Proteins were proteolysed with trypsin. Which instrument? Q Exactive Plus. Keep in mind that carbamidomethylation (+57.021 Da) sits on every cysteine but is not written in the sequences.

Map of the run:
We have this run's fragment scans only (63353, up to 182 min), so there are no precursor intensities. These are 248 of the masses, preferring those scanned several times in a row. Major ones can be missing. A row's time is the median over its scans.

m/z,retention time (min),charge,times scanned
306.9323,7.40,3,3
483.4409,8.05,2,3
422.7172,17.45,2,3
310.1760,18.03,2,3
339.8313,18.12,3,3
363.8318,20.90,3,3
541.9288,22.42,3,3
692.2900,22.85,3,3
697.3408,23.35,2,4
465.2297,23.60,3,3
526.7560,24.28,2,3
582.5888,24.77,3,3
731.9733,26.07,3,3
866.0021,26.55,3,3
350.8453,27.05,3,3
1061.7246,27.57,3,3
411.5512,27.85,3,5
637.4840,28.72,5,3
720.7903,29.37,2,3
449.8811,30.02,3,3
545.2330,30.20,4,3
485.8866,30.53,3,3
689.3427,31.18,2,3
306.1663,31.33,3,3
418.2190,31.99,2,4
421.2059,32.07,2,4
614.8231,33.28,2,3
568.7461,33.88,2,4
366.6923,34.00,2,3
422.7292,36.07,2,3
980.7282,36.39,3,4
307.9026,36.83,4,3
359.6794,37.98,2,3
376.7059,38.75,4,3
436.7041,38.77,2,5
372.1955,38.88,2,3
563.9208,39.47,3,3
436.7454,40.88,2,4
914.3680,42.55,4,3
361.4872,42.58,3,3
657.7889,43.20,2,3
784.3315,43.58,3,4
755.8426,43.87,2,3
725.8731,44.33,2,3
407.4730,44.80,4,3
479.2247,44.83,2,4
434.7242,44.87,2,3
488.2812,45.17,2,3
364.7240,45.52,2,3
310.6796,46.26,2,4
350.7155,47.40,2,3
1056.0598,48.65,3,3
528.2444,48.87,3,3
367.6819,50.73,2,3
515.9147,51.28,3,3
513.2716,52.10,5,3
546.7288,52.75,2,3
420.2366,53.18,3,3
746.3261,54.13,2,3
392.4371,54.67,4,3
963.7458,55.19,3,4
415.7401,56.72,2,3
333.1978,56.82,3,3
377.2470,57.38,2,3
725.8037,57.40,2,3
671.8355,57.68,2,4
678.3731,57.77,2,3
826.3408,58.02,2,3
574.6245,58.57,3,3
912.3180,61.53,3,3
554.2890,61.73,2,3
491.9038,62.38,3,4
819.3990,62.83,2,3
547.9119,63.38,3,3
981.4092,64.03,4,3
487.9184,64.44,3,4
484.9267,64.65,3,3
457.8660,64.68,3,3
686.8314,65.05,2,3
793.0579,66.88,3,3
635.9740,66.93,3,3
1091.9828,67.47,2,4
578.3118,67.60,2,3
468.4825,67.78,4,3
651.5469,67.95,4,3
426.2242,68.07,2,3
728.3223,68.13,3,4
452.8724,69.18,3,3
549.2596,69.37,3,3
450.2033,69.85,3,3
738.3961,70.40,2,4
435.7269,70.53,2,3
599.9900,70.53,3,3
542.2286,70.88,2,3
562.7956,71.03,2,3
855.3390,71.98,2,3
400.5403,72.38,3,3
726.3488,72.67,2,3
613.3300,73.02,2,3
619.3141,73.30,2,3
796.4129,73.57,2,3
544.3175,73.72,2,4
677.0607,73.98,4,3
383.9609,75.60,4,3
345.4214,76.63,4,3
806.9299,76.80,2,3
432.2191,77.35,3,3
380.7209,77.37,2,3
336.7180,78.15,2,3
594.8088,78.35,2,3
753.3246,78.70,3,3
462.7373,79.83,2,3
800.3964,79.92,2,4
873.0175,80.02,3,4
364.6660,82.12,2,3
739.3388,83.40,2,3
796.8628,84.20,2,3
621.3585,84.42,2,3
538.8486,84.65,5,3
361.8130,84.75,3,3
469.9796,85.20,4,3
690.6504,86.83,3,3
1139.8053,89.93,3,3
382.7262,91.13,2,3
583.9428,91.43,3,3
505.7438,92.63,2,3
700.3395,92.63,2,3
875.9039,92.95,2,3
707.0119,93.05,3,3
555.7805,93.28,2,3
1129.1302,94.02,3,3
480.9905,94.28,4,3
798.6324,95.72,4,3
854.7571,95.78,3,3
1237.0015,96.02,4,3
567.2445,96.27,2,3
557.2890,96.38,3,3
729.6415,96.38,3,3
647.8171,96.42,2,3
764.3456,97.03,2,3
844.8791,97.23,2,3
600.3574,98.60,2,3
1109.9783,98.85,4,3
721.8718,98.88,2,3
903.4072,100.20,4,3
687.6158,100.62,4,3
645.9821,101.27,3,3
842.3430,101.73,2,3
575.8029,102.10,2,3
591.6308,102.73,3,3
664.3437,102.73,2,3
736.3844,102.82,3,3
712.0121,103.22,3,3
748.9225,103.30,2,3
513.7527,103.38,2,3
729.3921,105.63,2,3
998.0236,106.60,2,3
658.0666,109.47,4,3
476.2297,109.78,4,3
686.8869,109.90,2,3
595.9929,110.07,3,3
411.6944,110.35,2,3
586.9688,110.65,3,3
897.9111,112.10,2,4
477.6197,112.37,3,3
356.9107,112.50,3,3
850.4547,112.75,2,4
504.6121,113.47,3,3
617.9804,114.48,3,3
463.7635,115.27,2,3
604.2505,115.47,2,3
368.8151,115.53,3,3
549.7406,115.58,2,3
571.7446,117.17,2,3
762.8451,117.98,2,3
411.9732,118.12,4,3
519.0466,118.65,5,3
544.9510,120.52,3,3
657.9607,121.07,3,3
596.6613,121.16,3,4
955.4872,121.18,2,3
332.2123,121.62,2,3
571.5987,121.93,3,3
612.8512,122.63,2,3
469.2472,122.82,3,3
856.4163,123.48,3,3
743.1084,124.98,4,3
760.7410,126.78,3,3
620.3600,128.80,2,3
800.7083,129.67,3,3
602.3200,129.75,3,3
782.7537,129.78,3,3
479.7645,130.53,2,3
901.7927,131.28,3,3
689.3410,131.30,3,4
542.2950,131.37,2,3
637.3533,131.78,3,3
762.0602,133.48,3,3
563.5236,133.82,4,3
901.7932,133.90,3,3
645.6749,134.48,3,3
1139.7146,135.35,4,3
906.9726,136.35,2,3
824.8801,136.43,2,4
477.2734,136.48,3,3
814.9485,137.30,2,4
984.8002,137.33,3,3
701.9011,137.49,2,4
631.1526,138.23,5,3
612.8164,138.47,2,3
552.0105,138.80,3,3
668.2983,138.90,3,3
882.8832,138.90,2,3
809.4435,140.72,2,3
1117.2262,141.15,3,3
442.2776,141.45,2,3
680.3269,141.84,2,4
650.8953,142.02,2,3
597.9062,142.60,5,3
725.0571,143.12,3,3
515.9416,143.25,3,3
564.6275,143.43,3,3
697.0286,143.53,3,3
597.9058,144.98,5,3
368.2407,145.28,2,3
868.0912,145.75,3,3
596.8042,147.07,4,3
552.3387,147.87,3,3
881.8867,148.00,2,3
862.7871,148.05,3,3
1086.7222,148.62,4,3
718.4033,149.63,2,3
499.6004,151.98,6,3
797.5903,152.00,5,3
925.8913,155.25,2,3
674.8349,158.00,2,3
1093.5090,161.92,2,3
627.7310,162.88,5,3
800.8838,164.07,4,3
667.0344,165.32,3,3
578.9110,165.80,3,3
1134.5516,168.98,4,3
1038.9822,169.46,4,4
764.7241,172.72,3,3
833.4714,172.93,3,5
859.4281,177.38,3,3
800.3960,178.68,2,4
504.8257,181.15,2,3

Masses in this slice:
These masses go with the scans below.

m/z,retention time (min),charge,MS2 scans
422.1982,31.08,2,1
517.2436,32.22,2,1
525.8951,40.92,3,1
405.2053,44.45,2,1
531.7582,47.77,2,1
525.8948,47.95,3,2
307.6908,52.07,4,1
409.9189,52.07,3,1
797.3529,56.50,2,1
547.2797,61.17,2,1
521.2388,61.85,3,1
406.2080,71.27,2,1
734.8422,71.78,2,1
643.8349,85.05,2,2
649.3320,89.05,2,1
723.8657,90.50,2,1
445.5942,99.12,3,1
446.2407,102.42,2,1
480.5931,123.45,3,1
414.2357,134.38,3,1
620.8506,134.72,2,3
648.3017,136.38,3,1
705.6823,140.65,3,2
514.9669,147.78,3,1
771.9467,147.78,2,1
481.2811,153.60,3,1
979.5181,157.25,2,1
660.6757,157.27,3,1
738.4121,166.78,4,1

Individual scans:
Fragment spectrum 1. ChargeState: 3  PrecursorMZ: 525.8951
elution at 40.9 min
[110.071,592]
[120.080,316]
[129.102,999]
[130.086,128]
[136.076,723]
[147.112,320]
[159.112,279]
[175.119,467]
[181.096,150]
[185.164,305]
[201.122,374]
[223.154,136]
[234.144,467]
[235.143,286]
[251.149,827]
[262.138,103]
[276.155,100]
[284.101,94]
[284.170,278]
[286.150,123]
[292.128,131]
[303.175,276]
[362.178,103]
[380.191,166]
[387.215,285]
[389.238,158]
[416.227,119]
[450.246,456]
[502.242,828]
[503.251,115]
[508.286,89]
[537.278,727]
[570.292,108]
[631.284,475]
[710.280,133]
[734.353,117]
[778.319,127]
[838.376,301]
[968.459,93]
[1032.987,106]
Peptide candidates:
1) RMVDEM[Oxidation]NM[Oxidation]SFQR, probability 99%
Fragment ions:
120.080	imm F
175.119	y1+
286.150	y2-NH3+
303.175	y2+
387.215	b3+
450.246	y3+
502.242	b4+
537.278	y4+
631.284	b5+
710.280	y11++
734.353	y6-CH4SO+
778.319	b6+

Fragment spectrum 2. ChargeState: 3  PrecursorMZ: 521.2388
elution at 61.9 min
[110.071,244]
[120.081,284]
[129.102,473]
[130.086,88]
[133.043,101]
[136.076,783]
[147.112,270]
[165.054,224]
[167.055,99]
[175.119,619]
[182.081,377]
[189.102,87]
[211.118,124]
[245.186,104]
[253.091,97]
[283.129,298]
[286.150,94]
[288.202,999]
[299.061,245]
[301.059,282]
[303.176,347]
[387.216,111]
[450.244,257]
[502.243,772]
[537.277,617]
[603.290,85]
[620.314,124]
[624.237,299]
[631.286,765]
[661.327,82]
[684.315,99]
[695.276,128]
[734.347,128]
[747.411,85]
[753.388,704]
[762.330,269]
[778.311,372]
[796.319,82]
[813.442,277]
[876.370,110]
Peptide candidates:
1) RMVDEMNM[Oxidation]SFQR picked at isotope +2, probability 90%
Fragment ions:
120.081	imm F
175.119	y1+
286.150	y2-NH3+
303.176	y2+
387.216	b3+
450.244	y3+
502.243	b4+
537.277	y4+
603.290	a5+
620.314	y5-CH4SO+
631.286	b5+
684.315	y5+
762.330	b6+
876.370	b7+

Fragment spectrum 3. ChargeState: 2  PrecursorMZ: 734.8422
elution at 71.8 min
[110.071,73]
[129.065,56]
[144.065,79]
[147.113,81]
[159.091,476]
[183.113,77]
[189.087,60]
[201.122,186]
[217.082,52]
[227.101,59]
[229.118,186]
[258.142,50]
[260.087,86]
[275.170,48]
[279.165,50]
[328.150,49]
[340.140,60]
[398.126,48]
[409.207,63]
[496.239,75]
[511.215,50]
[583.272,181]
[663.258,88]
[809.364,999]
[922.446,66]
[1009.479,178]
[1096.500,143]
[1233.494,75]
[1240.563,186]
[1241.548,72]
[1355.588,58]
Peptide candidates:
1) LDGSSSLPESSFDK, probability 99%
Fragment ions:
147.113	y1+
189.087	int(ES-CO)
201.122	a2+
217.082	int(ES)
227.101	int(PE)
229.118	b2+
258.142	a3+
260.087	int(DGS)
409.207	y3+
496.239	y4+
583.272	y5+
663.258	int(PESSFD)
809.364	y7+
922.446	y8+
1009.479	y9+
1096.500	y10+
1240.563	y12+
1355.588	y13+

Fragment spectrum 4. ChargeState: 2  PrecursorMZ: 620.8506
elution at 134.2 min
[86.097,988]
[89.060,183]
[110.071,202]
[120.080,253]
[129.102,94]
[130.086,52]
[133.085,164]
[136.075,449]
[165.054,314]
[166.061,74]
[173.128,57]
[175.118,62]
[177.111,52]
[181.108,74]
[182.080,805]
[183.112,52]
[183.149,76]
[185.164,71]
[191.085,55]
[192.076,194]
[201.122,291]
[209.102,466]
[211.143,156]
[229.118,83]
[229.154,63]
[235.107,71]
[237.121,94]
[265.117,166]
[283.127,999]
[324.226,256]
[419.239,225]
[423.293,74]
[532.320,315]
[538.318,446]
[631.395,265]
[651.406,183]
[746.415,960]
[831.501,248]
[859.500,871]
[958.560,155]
Peptide candidates:
1) AHPLLVDIVTY, probability 99%
Fragment ions:
86.097	imm L/I
110.071	imm H
136.075	imm Y
173.128	int(VT-CO)
181.108	a2+
182.080	y1+
183.112	int(VT-H2O)
183.149	int(PL-CO)
201.122	int(VT)
209.102	b2+
211.143	int(PL)
229.118	int(DI)
265.117	y2-H2O+
283.127	y2+
324.226	int(PLL)
419.239	b4+
423.293	int(PLLV)
532.320	b5+
538.318	int(PLLVD)
631.395	b6+
651.406	int(PLLVDI)
746.415	b7+
831.501	a8+
859.500	b8+
958.560	b9+

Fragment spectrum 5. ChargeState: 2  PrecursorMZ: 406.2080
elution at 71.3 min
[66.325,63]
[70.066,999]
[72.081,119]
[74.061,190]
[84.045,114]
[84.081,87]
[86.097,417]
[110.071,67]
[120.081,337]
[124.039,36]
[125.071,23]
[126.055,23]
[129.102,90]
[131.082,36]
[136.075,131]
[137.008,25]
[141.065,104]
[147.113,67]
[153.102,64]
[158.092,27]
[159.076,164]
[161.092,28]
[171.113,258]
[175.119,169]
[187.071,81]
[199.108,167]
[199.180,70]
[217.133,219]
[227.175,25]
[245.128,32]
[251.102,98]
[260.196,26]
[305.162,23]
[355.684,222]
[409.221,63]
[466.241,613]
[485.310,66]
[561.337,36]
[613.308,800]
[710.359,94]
Peptide candidates:
1) TPFGSFR, probability 99%
Fragment ions:
70.066	imm P
74.061	a1+
120.081	imm F
158.092	y1-NH3+
171.113	a2+
175.119	y1+
199.108	b2+
217.133	int(PF-CO)
245.128	int(PF)
305.162	y2-NH3+
355.684	y6++
409.221	y3+
466.241	y4+
613.308	y5+
710.359	y6+

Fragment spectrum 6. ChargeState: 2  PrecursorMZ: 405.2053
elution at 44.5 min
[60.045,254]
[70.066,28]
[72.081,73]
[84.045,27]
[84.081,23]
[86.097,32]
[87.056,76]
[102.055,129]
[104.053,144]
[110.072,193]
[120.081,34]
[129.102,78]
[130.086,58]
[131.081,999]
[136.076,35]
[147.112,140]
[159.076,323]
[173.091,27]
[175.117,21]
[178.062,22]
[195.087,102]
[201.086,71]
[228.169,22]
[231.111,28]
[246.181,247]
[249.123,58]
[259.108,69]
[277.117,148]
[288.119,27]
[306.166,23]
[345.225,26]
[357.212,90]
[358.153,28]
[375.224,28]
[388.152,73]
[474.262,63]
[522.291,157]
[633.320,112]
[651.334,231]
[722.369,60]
Peptide candidates:
1) SAEFEVK, probability 99%
Fragment ions:
60.045	a1+
72.081	imm V
84.045	imm E-H2O
84.081	imm K-NH3
102.055	imm E
120.081	imm F
129.102	y1-H2O+
130.086	y1-NH3+
131.081	a2+
147.112	y1+
159.076	b2+
173.091	int(AE-CO)
201.086	int(AE)
228.169	y2-H2O+
246.181	y2+
249.123	int(EF-CO)
259.108	int(EF-H2O)
277.117	int(EF)
288.119	b3+
357.212	y3-H2O+
375.224	y3+
522.291	y4+
633.320	y5-H2O+
651.334	y5+
722.369	y6+

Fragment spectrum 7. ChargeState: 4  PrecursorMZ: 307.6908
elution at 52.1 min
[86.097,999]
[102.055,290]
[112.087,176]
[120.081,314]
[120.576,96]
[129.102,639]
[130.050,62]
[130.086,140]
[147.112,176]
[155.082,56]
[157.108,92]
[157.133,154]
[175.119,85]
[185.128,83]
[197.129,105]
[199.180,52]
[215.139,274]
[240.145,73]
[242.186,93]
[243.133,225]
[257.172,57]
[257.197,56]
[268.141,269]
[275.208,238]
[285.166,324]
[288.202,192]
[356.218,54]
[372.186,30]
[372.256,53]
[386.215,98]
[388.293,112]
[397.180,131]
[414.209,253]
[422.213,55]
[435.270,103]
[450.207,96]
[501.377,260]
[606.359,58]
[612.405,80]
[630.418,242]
Peptide candidates:
1) RQEALELIKK, probability 99%
Fragment ions:
86.097	imm L/I
102.055	imm E
112.087	imm R-NH3
129.102	y1-H2O+
130.086	y1-NH3+
147.112	y1+
157.133	int(AL-CO)
185.128	int(AL)
215.139	int(LE-CO)
242.186	int(IK)
243.133	int(LE)
257.172	a2+
257.197	y2-H2O+
268.141	b2-NH3+
275.208	y2+
285.166	b2+
356.218	int(LEL)
372.256	y6++
386.215	a3+
388.293	y3+
397.180	b3-NH3+
414.209	b3+
501.377	y4+
612.405	y5-H2O+
630.418	y5+

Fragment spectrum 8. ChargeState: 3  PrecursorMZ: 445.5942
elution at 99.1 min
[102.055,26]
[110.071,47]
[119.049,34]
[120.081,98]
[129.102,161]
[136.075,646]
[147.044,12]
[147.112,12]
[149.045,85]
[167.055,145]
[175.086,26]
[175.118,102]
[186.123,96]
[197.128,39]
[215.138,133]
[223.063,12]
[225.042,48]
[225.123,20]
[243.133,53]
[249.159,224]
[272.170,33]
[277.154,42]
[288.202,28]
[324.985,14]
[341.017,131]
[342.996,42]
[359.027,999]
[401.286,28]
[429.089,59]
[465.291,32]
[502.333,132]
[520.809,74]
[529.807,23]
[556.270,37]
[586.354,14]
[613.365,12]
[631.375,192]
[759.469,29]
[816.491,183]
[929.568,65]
Peptide candidates:
1) YLELGKETLLR, probability 99%
Fragment ions:
102.055	imm E
136.075	imm Y
175.118	y1+
186.123	int(GK)
197.128	int(TL-H2O)
215.138	int(TL)
225.123	int(LE-H2O)
243.133	int(LE)
249.159	a2+
277.154	b2+
288.202	y2+
401.286	y3+
465.291	y8++
502.333	y4+
520.809	y9-H2O++
529.807	y9++
586.354	y10++
613.365	y5-H2O+
631.375	y5+
759.469	y6+
816.491	y7+
929.568	y8+

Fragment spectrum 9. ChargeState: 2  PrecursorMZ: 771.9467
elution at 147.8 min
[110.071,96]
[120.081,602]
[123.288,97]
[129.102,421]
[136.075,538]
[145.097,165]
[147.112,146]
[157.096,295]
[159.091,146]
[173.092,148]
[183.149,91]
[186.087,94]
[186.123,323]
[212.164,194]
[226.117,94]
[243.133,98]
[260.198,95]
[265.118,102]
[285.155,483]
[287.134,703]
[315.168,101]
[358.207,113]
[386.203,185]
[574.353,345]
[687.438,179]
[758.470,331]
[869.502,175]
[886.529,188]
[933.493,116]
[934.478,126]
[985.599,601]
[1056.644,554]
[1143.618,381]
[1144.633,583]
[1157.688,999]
Peptide candidates:
1) TANVTAVQALSNILK, probability 99%
Fragment ions:
129.102	y1-H2O+
145.097	a2+
147.112	y1+
173.092	b2+
186.087	int(AN)
260.198	y2+
285.155	int(ANV)
287.134	b3+
315.168	int(NVT)
358.207	a4+
386.203	b4+
574.353	y5+
687.438	y6+
758.470	y7+
869.502	y8-NH3+
886.529	y8+
985.599	y9+
1056.644	y10+
1157.688	y11+

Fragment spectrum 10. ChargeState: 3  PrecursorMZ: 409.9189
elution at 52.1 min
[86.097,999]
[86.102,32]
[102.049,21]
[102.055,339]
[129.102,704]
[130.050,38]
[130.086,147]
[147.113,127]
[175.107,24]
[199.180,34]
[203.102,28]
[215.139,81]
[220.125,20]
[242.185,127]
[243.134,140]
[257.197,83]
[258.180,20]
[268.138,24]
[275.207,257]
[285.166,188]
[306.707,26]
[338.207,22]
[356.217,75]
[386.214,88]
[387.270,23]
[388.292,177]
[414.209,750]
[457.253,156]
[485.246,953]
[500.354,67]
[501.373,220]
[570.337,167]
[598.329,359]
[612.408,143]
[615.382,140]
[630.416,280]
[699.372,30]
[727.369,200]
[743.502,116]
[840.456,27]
The same neutral mass as scan 7, at another charge and at about the same time. Shared peaks include that scan's b2+, b3+, y1+, y2+, y3+, y4+ and y5+.
Peptide candidates:
1) RQEALELIKK, probability 99%
Fragment ions:
86.097	imm L/I
102.055	imm E
129.102	y1-H2O+
130.086	y1-NH3+
147.113	y1+
215.139	int(LE-CO)
242.185	int(IK)
243.134	int(LE)
257.197	y2-H2O+
258.180	y2-NH3+
268.138	b2-NH3+
275.207	y2+
285.166	b2+
306.707	y5-H2O++
338.207	int(LEL-H2O)
356.217	int(LEL)
386.214	a3+
388.292	y3+
414.209	b3+
457.253	a4+
485.246	b4+
501.373	y4+
570.337	a5+
598.329	b5+
612.408	y5-H2O+
630.416	y5+
699.372	a6+
727.369	b6+
743.502	y6+
840.456	b7+

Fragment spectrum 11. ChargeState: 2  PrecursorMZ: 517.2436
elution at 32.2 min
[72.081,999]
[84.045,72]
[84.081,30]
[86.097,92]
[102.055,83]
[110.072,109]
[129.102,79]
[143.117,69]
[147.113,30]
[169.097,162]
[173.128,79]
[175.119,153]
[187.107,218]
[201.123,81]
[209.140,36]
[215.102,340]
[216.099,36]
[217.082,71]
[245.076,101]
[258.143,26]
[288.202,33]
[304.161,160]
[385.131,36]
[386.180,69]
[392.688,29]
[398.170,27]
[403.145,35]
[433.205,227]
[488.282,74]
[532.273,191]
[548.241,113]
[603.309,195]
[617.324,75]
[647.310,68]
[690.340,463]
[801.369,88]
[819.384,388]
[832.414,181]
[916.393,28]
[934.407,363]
Peptide candidates:
1) VDESAVEER, probability 99%
Fragment ions:
72.081	imm V
84.045	imm E-H2O
102.055	imm E
175.119	y1+
187.107	a2+
215.102	b2+
217.082	int(ES)
245.076	int(DE)
258.143	int(SAV)
304.161	y2+
403.145	int(DESA)
433.205	y3+
532.273	y4+
603.309	y5+
690.340	y6+
801.369	y7-H2O+
819.384	y7+
916.393	y8-H2O+
934.407	y8+

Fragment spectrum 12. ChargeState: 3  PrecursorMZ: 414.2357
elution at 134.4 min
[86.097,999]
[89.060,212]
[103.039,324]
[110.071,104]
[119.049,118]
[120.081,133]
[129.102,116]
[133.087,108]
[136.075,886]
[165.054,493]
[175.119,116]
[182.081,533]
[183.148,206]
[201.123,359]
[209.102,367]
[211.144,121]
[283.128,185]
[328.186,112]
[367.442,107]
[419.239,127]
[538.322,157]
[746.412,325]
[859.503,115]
Same neutral mass as scan 4, in a different charge state and at about the same time. Shared peaks include scan 4's b2+, b4+, b7+, b8+, y1+ and y2+.
Peptide candidates:
1) AHPLLVDIVTY, probability 99%
Fragment ions:
86.097	imm L/I
110.071	imm H
136.075	imm Y
182.081	y1+
183.148	int(PL-CO)
201.123	int(VT)
209.102	b2+
211.144	int(PL)
283.128	y2+
328.186	int(LVD)
419.239	b4+
538.322	int(PLLVD)
746.412	b7+
859.503	b8+

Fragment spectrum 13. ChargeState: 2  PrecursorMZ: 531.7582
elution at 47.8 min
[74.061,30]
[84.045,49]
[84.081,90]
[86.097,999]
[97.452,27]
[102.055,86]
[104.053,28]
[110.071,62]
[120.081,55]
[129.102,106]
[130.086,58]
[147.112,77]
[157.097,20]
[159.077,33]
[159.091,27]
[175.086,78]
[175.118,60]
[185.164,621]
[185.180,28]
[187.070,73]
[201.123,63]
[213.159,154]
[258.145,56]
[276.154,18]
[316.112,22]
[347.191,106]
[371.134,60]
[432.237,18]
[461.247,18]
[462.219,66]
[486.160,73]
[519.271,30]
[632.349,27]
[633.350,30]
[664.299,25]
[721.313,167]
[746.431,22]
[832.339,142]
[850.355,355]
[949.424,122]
Peptide candidates:
1) IVEGW[Oxidation]DAEK, probability 75%
2) none of these, probability 25%
Fragment ions:
84.045	imm E-H2O
84.081	imm K-NH3
86.097	imm L/I
102.055	imm E
129.102	y1-H2O+
130.086	y1-NH3+
147.112	y1+
159.077	int(EG-CO)
159.091	imm W
185.164	a2+
187.070	int(EG)
213.159	b2+
258.145	y2-H2O+
276.154	y2+
316.112	int(DAE)
347.191	y3+
462.219	y4+
721.313	y6+
832.339	y7-H2O+
850.355	y7+
949.424	y8+

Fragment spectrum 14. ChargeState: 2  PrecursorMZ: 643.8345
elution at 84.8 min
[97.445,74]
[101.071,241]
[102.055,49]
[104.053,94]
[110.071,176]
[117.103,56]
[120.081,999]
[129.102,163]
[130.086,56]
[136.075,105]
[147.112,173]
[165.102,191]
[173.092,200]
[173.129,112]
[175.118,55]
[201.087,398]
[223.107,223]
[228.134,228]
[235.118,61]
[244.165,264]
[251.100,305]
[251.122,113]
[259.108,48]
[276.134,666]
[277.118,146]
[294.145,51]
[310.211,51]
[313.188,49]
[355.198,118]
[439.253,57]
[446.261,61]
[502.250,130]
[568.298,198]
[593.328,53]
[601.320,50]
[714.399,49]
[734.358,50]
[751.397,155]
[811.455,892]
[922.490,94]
Peptide candidates:
1) AEFQPLVEEPK, probability 99%
Fragment ions:
101.071	imm Q
102.055	imm E
120.081	imm F
129.102	y1-H2O+
130.086	y1-NH3+
147.112	y1+
173.092	a2+
201.087	b2+
244.165	y2+
259.108	int(EF-H2O)
276.134	int(FQ)
277.118	int(EF)
310.211	int(PLV)
355.198	y3-H2O+
439.253	int(PLVE)
502.250	y4+
568.298	int(PLVEE)
601.320	y5+
714.399	y6+
811.455	y7+
922.490	y8-NH3+

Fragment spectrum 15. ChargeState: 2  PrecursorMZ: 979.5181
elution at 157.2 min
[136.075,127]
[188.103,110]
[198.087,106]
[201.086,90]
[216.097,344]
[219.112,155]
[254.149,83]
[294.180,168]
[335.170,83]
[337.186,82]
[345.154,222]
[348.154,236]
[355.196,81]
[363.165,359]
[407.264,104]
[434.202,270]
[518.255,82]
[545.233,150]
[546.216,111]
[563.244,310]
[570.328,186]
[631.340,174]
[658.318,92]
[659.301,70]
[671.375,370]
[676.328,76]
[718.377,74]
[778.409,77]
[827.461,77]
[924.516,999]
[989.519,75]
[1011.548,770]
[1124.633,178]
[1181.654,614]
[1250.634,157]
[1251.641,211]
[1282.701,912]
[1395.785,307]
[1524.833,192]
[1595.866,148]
Peptide candidates:
1) NTFAEITGLSPGVTYLFK, probability 99%
Fragment ions:
136.075	imm Y
188.103	a2+
198.087	b2-H2O+
201.086	int(AE)
216.097	b2+
219.112	int(FA)
254.149	int(PGV)
294.180	y2+
335.170	a3+
345.154	b3-H2O+
348.154	int(FAE)
355.196	int(GLSP)
363.165	b3+
407.264	y3+
434.202	b4+
518.255	int(PGVTY)
545.233	b5-H2O+
546.216	b5-NH3+
563.244	b5+
570.328	y4+
631.340	int(PGVTYL)
658.318	b6-H2O+
659.301	b6-NH3+
671.375	y5+
676.328	b6+
827.461	y7+
924.516	y8+
1011.548	y9+
1124.633	y10+
1181.654	y11+
1282.701	y12+
1395.785	y13+
1524.833	y14+
1595.866	y15+

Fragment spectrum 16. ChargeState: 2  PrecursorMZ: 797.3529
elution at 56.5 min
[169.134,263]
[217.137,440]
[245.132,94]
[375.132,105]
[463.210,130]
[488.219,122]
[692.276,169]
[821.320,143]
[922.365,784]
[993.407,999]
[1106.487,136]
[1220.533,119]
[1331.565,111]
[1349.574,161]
Peptide candidates:
1) IMENLATENDCQR, probability 99%
Fragment ions:
217.137	a2+
245.132	b2+
375.132	int(MEN)
463.210	y3+
488.219	b4+
692.276	y5+
821.320	y6+
922.365	y7+
993.407	y8+
1106.487	y9+
1220.533	y10+
1331.565	y11-H2O+
1349.574	y11+

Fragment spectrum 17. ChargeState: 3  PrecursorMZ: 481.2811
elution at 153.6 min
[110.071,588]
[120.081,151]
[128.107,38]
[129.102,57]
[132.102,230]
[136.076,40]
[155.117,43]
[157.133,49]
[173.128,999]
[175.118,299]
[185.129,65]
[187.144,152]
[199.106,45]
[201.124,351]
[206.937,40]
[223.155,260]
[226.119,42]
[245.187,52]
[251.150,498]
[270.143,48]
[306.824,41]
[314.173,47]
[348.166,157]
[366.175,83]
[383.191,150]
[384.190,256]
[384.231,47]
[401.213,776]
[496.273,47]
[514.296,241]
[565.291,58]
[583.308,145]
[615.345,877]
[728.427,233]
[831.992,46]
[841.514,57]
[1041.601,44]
Peptide candidates:
1) SLSIEALITIPER, probability 99%
Fragment ions:
157.133	int(AL-CO)
173.128	a2+
175.118	y1+
185.129	int(AL)
201.124	b2+
270.143	b3-H2O+
314.173	int(IEA)
384.190	y3-NH3+
401.213	y3+
514.296	y4+
583.308	b6-H2O+
615.345	y5+
728.427	y6+
841.514	y7+

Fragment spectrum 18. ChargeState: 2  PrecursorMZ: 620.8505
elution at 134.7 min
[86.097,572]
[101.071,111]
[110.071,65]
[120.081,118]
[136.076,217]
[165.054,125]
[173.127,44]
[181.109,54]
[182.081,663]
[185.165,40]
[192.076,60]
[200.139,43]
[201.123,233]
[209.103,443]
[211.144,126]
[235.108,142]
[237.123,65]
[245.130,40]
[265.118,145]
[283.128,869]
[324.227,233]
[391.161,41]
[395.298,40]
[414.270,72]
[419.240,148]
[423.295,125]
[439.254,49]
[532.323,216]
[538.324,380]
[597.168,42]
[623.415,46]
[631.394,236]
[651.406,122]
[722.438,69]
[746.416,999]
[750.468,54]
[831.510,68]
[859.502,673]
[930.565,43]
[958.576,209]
Same precursor as scan 4. Shared peaks include that scan's b4+, b5+, b6+, b7+, b8+, b9+, y1+ and y2+.
Peptide candidates:
1) AHPLLVDIVTY, probability 99%
Fragment ions:
86.097	imm L/I
110.071	imm H
136.076	imm Y
173.127	int(VT-CO)
181.109	a2+
182.081	y1+
201.123	int(VT)
209.103	b2+
211.144	int(PL)
265.118	y2-H2O+
283.128	y2+
324.227	int(PLL)
419.240	b4+
423.295	int(PLLV)
532.323	b5+
538.324	int(PLLVD)
631.394	b6+
651.406	int(PLLVDI)
746.416	b7+
831.510	a8+
859.502	b8+
958.576	b9+

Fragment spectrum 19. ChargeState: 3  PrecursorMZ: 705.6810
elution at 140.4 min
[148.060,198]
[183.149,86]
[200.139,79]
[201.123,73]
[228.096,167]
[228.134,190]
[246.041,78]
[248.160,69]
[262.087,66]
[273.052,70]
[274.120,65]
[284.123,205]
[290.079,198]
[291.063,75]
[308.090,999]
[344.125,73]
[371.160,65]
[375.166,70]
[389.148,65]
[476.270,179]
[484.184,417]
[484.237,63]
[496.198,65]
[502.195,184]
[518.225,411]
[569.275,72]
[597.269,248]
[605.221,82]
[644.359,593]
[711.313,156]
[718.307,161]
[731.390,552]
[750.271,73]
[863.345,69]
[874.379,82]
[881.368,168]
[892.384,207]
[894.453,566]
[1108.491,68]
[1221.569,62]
Peptide candidates:
1) ISEDCLYLNIYSPADLTK, probability 99%
Fragment ions:
201.123	b2+
248.160	y2+
284.123	int(PAD)
389.148	int(DCL)
476.270	y4+
605.221	b5+
644.359	y6+
718.307	b6+
731.390	y7+
881.368	b7+
894.453	y8+
1108.491	b9+
1221.569	b10+

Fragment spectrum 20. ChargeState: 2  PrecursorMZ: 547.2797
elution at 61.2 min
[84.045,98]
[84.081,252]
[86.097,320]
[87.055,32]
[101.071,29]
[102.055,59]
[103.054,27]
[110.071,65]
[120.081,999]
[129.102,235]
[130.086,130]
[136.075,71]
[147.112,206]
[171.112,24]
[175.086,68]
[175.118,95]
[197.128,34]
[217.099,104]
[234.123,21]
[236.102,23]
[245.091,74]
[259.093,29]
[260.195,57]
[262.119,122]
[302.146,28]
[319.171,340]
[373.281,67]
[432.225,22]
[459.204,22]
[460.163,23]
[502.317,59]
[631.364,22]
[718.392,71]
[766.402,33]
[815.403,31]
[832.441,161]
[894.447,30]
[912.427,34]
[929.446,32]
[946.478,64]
Peptide candidates:
1) FNNSEELIK, probability 99%
Fragment ions:
84.045	imm E-H2O
84.081	imm K-NH3
86.097	imm L/I
87.055	imm N
102.055	imm E
120.081	imm F
129.102	y1-H2O+
130.086	y1-NH3+
147.112	y1+
234.123	a2+
245.091	b2-NH3+
259.093	int(EE)
260.195	y2+
262.119	b2+
373.281	y3+
459.204	int(SEEL)
460.163	int(NSEE)
502.317	y4+
631.364	y5+
718.392	y6+
815.403	y7-NH3+
832.441	y7+
929.446	b8-H2O+
946.478	y8+

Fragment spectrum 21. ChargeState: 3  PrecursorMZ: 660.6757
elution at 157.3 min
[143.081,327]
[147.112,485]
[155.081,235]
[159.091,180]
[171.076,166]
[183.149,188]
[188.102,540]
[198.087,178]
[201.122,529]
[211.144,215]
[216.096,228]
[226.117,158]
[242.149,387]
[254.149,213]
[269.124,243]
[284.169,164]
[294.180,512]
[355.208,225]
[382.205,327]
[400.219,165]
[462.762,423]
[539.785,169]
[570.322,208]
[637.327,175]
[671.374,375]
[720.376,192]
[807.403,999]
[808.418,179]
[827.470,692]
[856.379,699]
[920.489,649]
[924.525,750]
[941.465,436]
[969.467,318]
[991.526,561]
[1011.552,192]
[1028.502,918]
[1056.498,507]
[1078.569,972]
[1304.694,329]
Against scan 15, this peptide measures about 21.98 Da heavier. Recurring here: scan 15's b2+, y2+, y4+, y5+, y7+, y8+ and y9+.
Peptide candidates:
1) NTFAEITGLSPGVTYLFK, carrying a sodium ion in place of a proton (+21.982 Da) at an undetermined site, probability 90%
Fragment ions:
147.112	y1+
188.102	a2+
198.087	b2-H2O+
216.096	b2+
254.149	int(PGV)
294.180	y2+
462.762	y8++
570.322	y4+
671.374	y5+
827.470	y7+
856.379	b8+
924.525	y8+
941.465	a9+
969.467	b9+
1011.552	y9+
1028.502	a10+
1056.498	b10+

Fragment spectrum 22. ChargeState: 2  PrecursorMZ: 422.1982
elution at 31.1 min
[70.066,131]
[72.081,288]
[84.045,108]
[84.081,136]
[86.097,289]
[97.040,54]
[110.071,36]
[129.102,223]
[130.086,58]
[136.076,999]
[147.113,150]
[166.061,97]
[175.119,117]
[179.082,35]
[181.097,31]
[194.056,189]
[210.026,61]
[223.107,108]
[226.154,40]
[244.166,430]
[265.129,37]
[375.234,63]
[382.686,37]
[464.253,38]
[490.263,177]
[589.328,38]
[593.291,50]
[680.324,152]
Peptide candidates:
1) YSEGYPK, probability 95%
Fragment ions:
70.066	imm P
84.045	imm E-H2O
84.081	imm K-NH3
129.102	y1-H2O+
130.086	y1-NH3+
136.076	imm Y
147.113	y1+
223.107	a2+
226.154	y2-H2O+
244.166	y2+
464.253	y4+
593.291	y5+
680.324	y6+

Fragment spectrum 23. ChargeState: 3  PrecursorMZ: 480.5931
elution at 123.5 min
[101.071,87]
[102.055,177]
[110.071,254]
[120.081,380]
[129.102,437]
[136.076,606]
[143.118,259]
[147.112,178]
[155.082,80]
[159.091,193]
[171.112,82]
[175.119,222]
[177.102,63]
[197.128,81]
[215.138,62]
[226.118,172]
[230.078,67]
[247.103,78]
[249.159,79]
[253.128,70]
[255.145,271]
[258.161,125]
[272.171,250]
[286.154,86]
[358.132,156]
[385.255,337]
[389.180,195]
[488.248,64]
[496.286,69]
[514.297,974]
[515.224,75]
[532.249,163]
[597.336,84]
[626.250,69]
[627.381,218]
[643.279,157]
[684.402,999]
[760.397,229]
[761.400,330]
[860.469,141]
Peptide candidates:
1) WVNDQLGIELPR, probability 99%
Fragment ions:
101.071	imm Q
102.055	imm E
143.118	int(LG-CO)
159.091	imm W
171.112	int(LG)
175.119	y1+
230.078	int(ND)
255.145	y2-NH3+
258.161	a2+
272.171	y2+
286.154	b2+
358.132	int(NDQ)
385.255	y3+
496.286	y4-H2O+
514.297	y4+
515.224	b4+
626.250	b5-NH3+
627.381	y5+
643.279	b5+
684.402	y6+

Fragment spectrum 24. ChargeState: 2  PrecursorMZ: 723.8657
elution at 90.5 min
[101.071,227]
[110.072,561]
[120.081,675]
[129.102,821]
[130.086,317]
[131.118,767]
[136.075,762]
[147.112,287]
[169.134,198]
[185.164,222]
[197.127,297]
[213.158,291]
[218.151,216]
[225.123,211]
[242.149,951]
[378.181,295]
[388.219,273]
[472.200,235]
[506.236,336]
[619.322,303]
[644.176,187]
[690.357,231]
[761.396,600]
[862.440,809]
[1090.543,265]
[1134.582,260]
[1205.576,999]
Peptide candidates:
1) LQDDITAAIQCAK, probability 99%
Fragment ions:
101.071	imm Q
129.102	y1-H2O+
130.086	y1-NH3+
147.112	y1+
218.151	y2+
225.123	b2-NH3+
242.149	b2+
378.181	y3+
472.200	b4+
506.236	y4+
619.322	y5+
690.357	y6+
761.396	y7+
862.440	y8+
1090.543	y10+
1205.576	y11+

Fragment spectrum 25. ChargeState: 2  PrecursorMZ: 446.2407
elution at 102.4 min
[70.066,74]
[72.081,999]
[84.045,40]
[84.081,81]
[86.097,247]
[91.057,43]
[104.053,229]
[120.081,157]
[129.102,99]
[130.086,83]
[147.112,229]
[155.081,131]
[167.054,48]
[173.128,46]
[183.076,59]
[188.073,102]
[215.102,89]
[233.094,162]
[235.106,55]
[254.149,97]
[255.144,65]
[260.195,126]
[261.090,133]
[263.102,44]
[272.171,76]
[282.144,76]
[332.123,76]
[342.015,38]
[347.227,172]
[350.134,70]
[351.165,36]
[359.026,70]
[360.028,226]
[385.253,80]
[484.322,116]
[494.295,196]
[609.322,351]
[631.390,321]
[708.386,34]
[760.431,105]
Peptide candidates:
1) MEFVLPR, probability 99%
Fragment ions:
70.066	imm P
72.081	imm V
84.045	imm E-H2O
86.097	imm L/I
104.053	imm M
120.081	imm F
233.094	a2+
255.144	y2-NH3+
261.090	b2+
272.171	y2+
385.253	y3+
484.322	y4+
631.390	y5+
760.431	y6+

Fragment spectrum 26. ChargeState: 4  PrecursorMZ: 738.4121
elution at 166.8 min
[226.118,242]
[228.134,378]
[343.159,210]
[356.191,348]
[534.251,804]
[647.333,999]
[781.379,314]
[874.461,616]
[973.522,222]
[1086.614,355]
Peptide candidates:
1) INQLITHPEYDKLISVIVNLIGNSEK, probability 90%
Fragment ions:
228.134	b2+
356.191	b3+
534.251	y5+
647.333	y6+
874.461	y8+
973.522	y9+
1086.614	y10+

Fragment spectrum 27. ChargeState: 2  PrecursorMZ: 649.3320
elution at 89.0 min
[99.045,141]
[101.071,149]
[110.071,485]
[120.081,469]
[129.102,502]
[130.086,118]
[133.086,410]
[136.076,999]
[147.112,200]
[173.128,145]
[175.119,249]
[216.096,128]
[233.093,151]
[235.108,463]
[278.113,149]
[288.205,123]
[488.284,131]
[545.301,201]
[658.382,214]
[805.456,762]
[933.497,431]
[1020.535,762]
Peptide candidates:
1) YNSQFIQEIR, probability 99%
Fragment ions:
101.071	imm Q
120.081	imm F
136.076	imm Y
175.119	y1+
216.096	int(SQ)
278.113	b2+
288.205	y2+
545.301	y4+
658.382	y5+
805.456	y6+
933.497	y7+
1020.535	y8+

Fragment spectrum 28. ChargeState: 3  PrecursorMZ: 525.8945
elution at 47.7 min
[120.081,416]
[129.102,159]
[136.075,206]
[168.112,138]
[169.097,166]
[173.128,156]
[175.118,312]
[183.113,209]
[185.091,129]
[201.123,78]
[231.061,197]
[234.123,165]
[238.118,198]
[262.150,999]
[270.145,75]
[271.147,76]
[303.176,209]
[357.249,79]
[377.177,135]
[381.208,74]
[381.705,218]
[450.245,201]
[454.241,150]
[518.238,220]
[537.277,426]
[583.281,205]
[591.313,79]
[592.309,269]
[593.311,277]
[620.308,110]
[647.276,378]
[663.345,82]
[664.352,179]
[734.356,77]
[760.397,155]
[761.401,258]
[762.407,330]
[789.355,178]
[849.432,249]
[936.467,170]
The same precursor as scan 1, but 7 min later. A modification may sit on another residue here, which would move the fragments between the two sites. Recurring here: that scan's y1+, y2+, y3+ and y4+.
Peptide candidates:
1) RM[Oxidation]VDEMNM[Oxidation]SFQR, probability 50%
2) RM[Oxidation]VDEM[Oxidation]NMSFQR, probability 50%
Fragment ions, assuming the first:
120.081	imm F
175.118	y1+
303.176	y2+
450.245	y3+
454.241	b4-CH4SO+
518.238	b4+
537.277	y4+
583.281	b5-CH4SO+
647.276	b5+
734.356	y6-CH4SO+

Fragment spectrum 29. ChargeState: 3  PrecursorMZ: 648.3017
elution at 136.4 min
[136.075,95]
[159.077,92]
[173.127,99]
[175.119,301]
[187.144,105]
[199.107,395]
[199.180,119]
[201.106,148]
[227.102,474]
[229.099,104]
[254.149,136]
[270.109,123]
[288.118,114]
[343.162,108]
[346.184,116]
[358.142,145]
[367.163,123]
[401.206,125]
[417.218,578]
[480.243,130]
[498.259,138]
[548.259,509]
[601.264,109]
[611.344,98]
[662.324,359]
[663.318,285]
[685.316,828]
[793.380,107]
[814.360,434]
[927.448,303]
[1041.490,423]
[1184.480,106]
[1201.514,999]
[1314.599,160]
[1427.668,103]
Peptide candidates:
1) MPEGTLICNLEHMAGNR, probability 99%
Fragment ions:
159.077	int(GT)
175.119	y1+
199.107	int(PE-CO)
201.106	a2+
227.102	int(PE)
229.099	b2+
270.109	int(EGT-H2O)
288.118	int(EGT)
343.162	y6++
346.184	y3+
358.142	b3+
417.218	y4+
548.259	y5+
601.264	y10++
685.316	y6+
793.380	y14++
814.360	y7+
927.448	y8+
1041.490	y9+
1184.480	y10-NH3+
1201.514	y10+
1314.599	y11+
1427.668	y12+

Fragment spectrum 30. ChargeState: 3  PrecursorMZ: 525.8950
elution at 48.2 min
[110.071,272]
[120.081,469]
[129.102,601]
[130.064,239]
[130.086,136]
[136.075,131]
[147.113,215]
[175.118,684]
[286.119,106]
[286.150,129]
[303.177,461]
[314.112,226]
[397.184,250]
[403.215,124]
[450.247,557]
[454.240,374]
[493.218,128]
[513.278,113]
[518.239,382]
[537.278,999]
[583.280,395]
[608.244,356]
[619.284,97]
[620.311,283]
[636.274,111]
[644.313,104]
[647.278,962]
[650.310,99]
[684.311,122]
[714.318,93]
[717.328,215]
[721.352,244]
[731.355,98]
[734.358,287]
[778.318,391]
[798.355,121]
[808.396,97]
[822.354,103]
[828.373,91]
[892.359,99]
Same precursor as scan 1, but 7 min later. A modification may sit on another residue here, which would move the fragments between the two sites. Recurring here: scan 1's b6+, y1+, y2+, y3+ and y4+.
Peptide candidates:
1) RM[Oxidation]VDEMNM[Oxidation]SFQR, probability 99%
Fragment ions:
120.081	imm F
175.118	y1+
286.150	y2-NH3+
303.177	y2+
403.215	b3+
450.247	y3+
454.240	b4-CH4SO+
518.239	b4+
537.278	y4+
583.280	b5-CH4SO+
619.284	a5+
620.311	y5-CH4SO+
647.278	b5+
684.311	y5+
714.318	b6-CH4SO+
734.358	y6-CH4SO+
778.318	b6+
798.355	y6+
892.359	b7+

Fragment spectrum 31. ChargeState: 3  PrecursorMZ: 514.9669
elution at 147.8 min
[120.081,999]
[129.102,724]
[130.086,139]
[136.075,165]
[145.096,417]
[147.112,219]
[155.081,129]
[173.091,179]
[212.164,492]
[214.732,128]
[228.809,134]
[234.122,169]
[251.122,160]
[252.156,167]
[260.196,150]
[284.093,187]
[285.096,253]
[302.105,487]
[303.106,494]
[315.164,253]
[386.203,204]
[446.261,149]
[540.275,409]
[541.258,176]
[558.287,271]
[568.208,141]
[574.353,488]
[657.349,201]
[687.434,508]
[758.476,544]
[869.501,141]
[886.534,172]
The same neutral mass as scan 9, at another charge and at about the same time. The peaks in common include scan 9's b2+, b4+, y1+, y2+, y5+, y6+, y7+ and y8+.
Peptide candidates:
1) TANVTAVQALSNILK, probability 99%
Fragment ions:
129.102	y1-H2O+
130.086	y1-NH3+
145.096	a2+
147.112	y1+
155.081	b2-H2O+
173.091	b2+
260.196	y2+
315.164	int(NVT)
386.203	b4+
540.275	b6-H2O+
541.258	b6-NH3+
558.287	b6+
574.353	y5+
657.349	b7+
687.434	y6+
758.476	y7+
869.501	y8-NH3+
886.534	y8+

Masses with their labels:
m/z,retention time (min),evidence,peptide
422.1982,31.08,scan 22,YSEGYPK
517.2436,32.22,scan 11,VDESAVEER
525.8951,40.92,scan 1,RMVDEM[Oxidation]NM[Oxidation]SFQR
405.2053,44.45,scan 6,SAEFEVK
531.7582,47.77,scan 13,IVEGW[Oxidation]DAEK (uncertain)
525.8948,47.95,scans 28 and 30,RM[Oxidation]VDEMNM[Oxidation]SFQR
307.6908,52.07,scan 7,RQEALELIKK
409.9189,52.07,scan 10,RQEALELIKK
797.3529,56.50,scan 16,IMENLATENDCQR
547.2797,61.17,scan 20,FNNSEELIK
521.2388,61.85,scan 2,RMVDEMNM[Oxidation]SFQR picked at isotope +2
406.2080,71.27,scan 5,TPFGSFR
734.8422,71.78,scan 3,LDGSSSLPESSFDK
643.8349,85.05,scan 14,AEFQPLVEEPK
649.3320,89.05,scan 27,YNSQFIQEIR
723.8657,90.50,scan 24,LQDDITAAIQCAK
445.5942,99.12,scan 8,YLELGKETLLR
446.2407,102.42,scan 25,MEFVLPR
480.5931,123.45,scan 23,WVNDQLGIELPR
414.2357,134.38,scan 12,AHPLLVDIVTY
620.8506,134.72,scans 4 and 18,AHPLLVDIVTY
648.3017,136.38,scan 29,MPEGTLICNLEHMAGNR
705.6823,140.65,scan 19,ISEDCLYLNIYSPADLTK
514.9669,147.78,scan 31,TANVTAVQALSNILK
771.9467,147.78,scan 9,TANVTAVQALSNILK
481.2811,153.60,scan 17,SLSIEALITIPER
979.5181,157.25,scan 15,NTFAEITGLSPGVTYLFK
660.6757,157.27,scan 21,"NTFAEITGLSPGVTYLFK, carrying a sodium ion in place of a proton (+21.982 Da) at an undetermined site"
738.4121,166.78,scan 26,INQLITHPEYDKLISVIVNLIGNSEK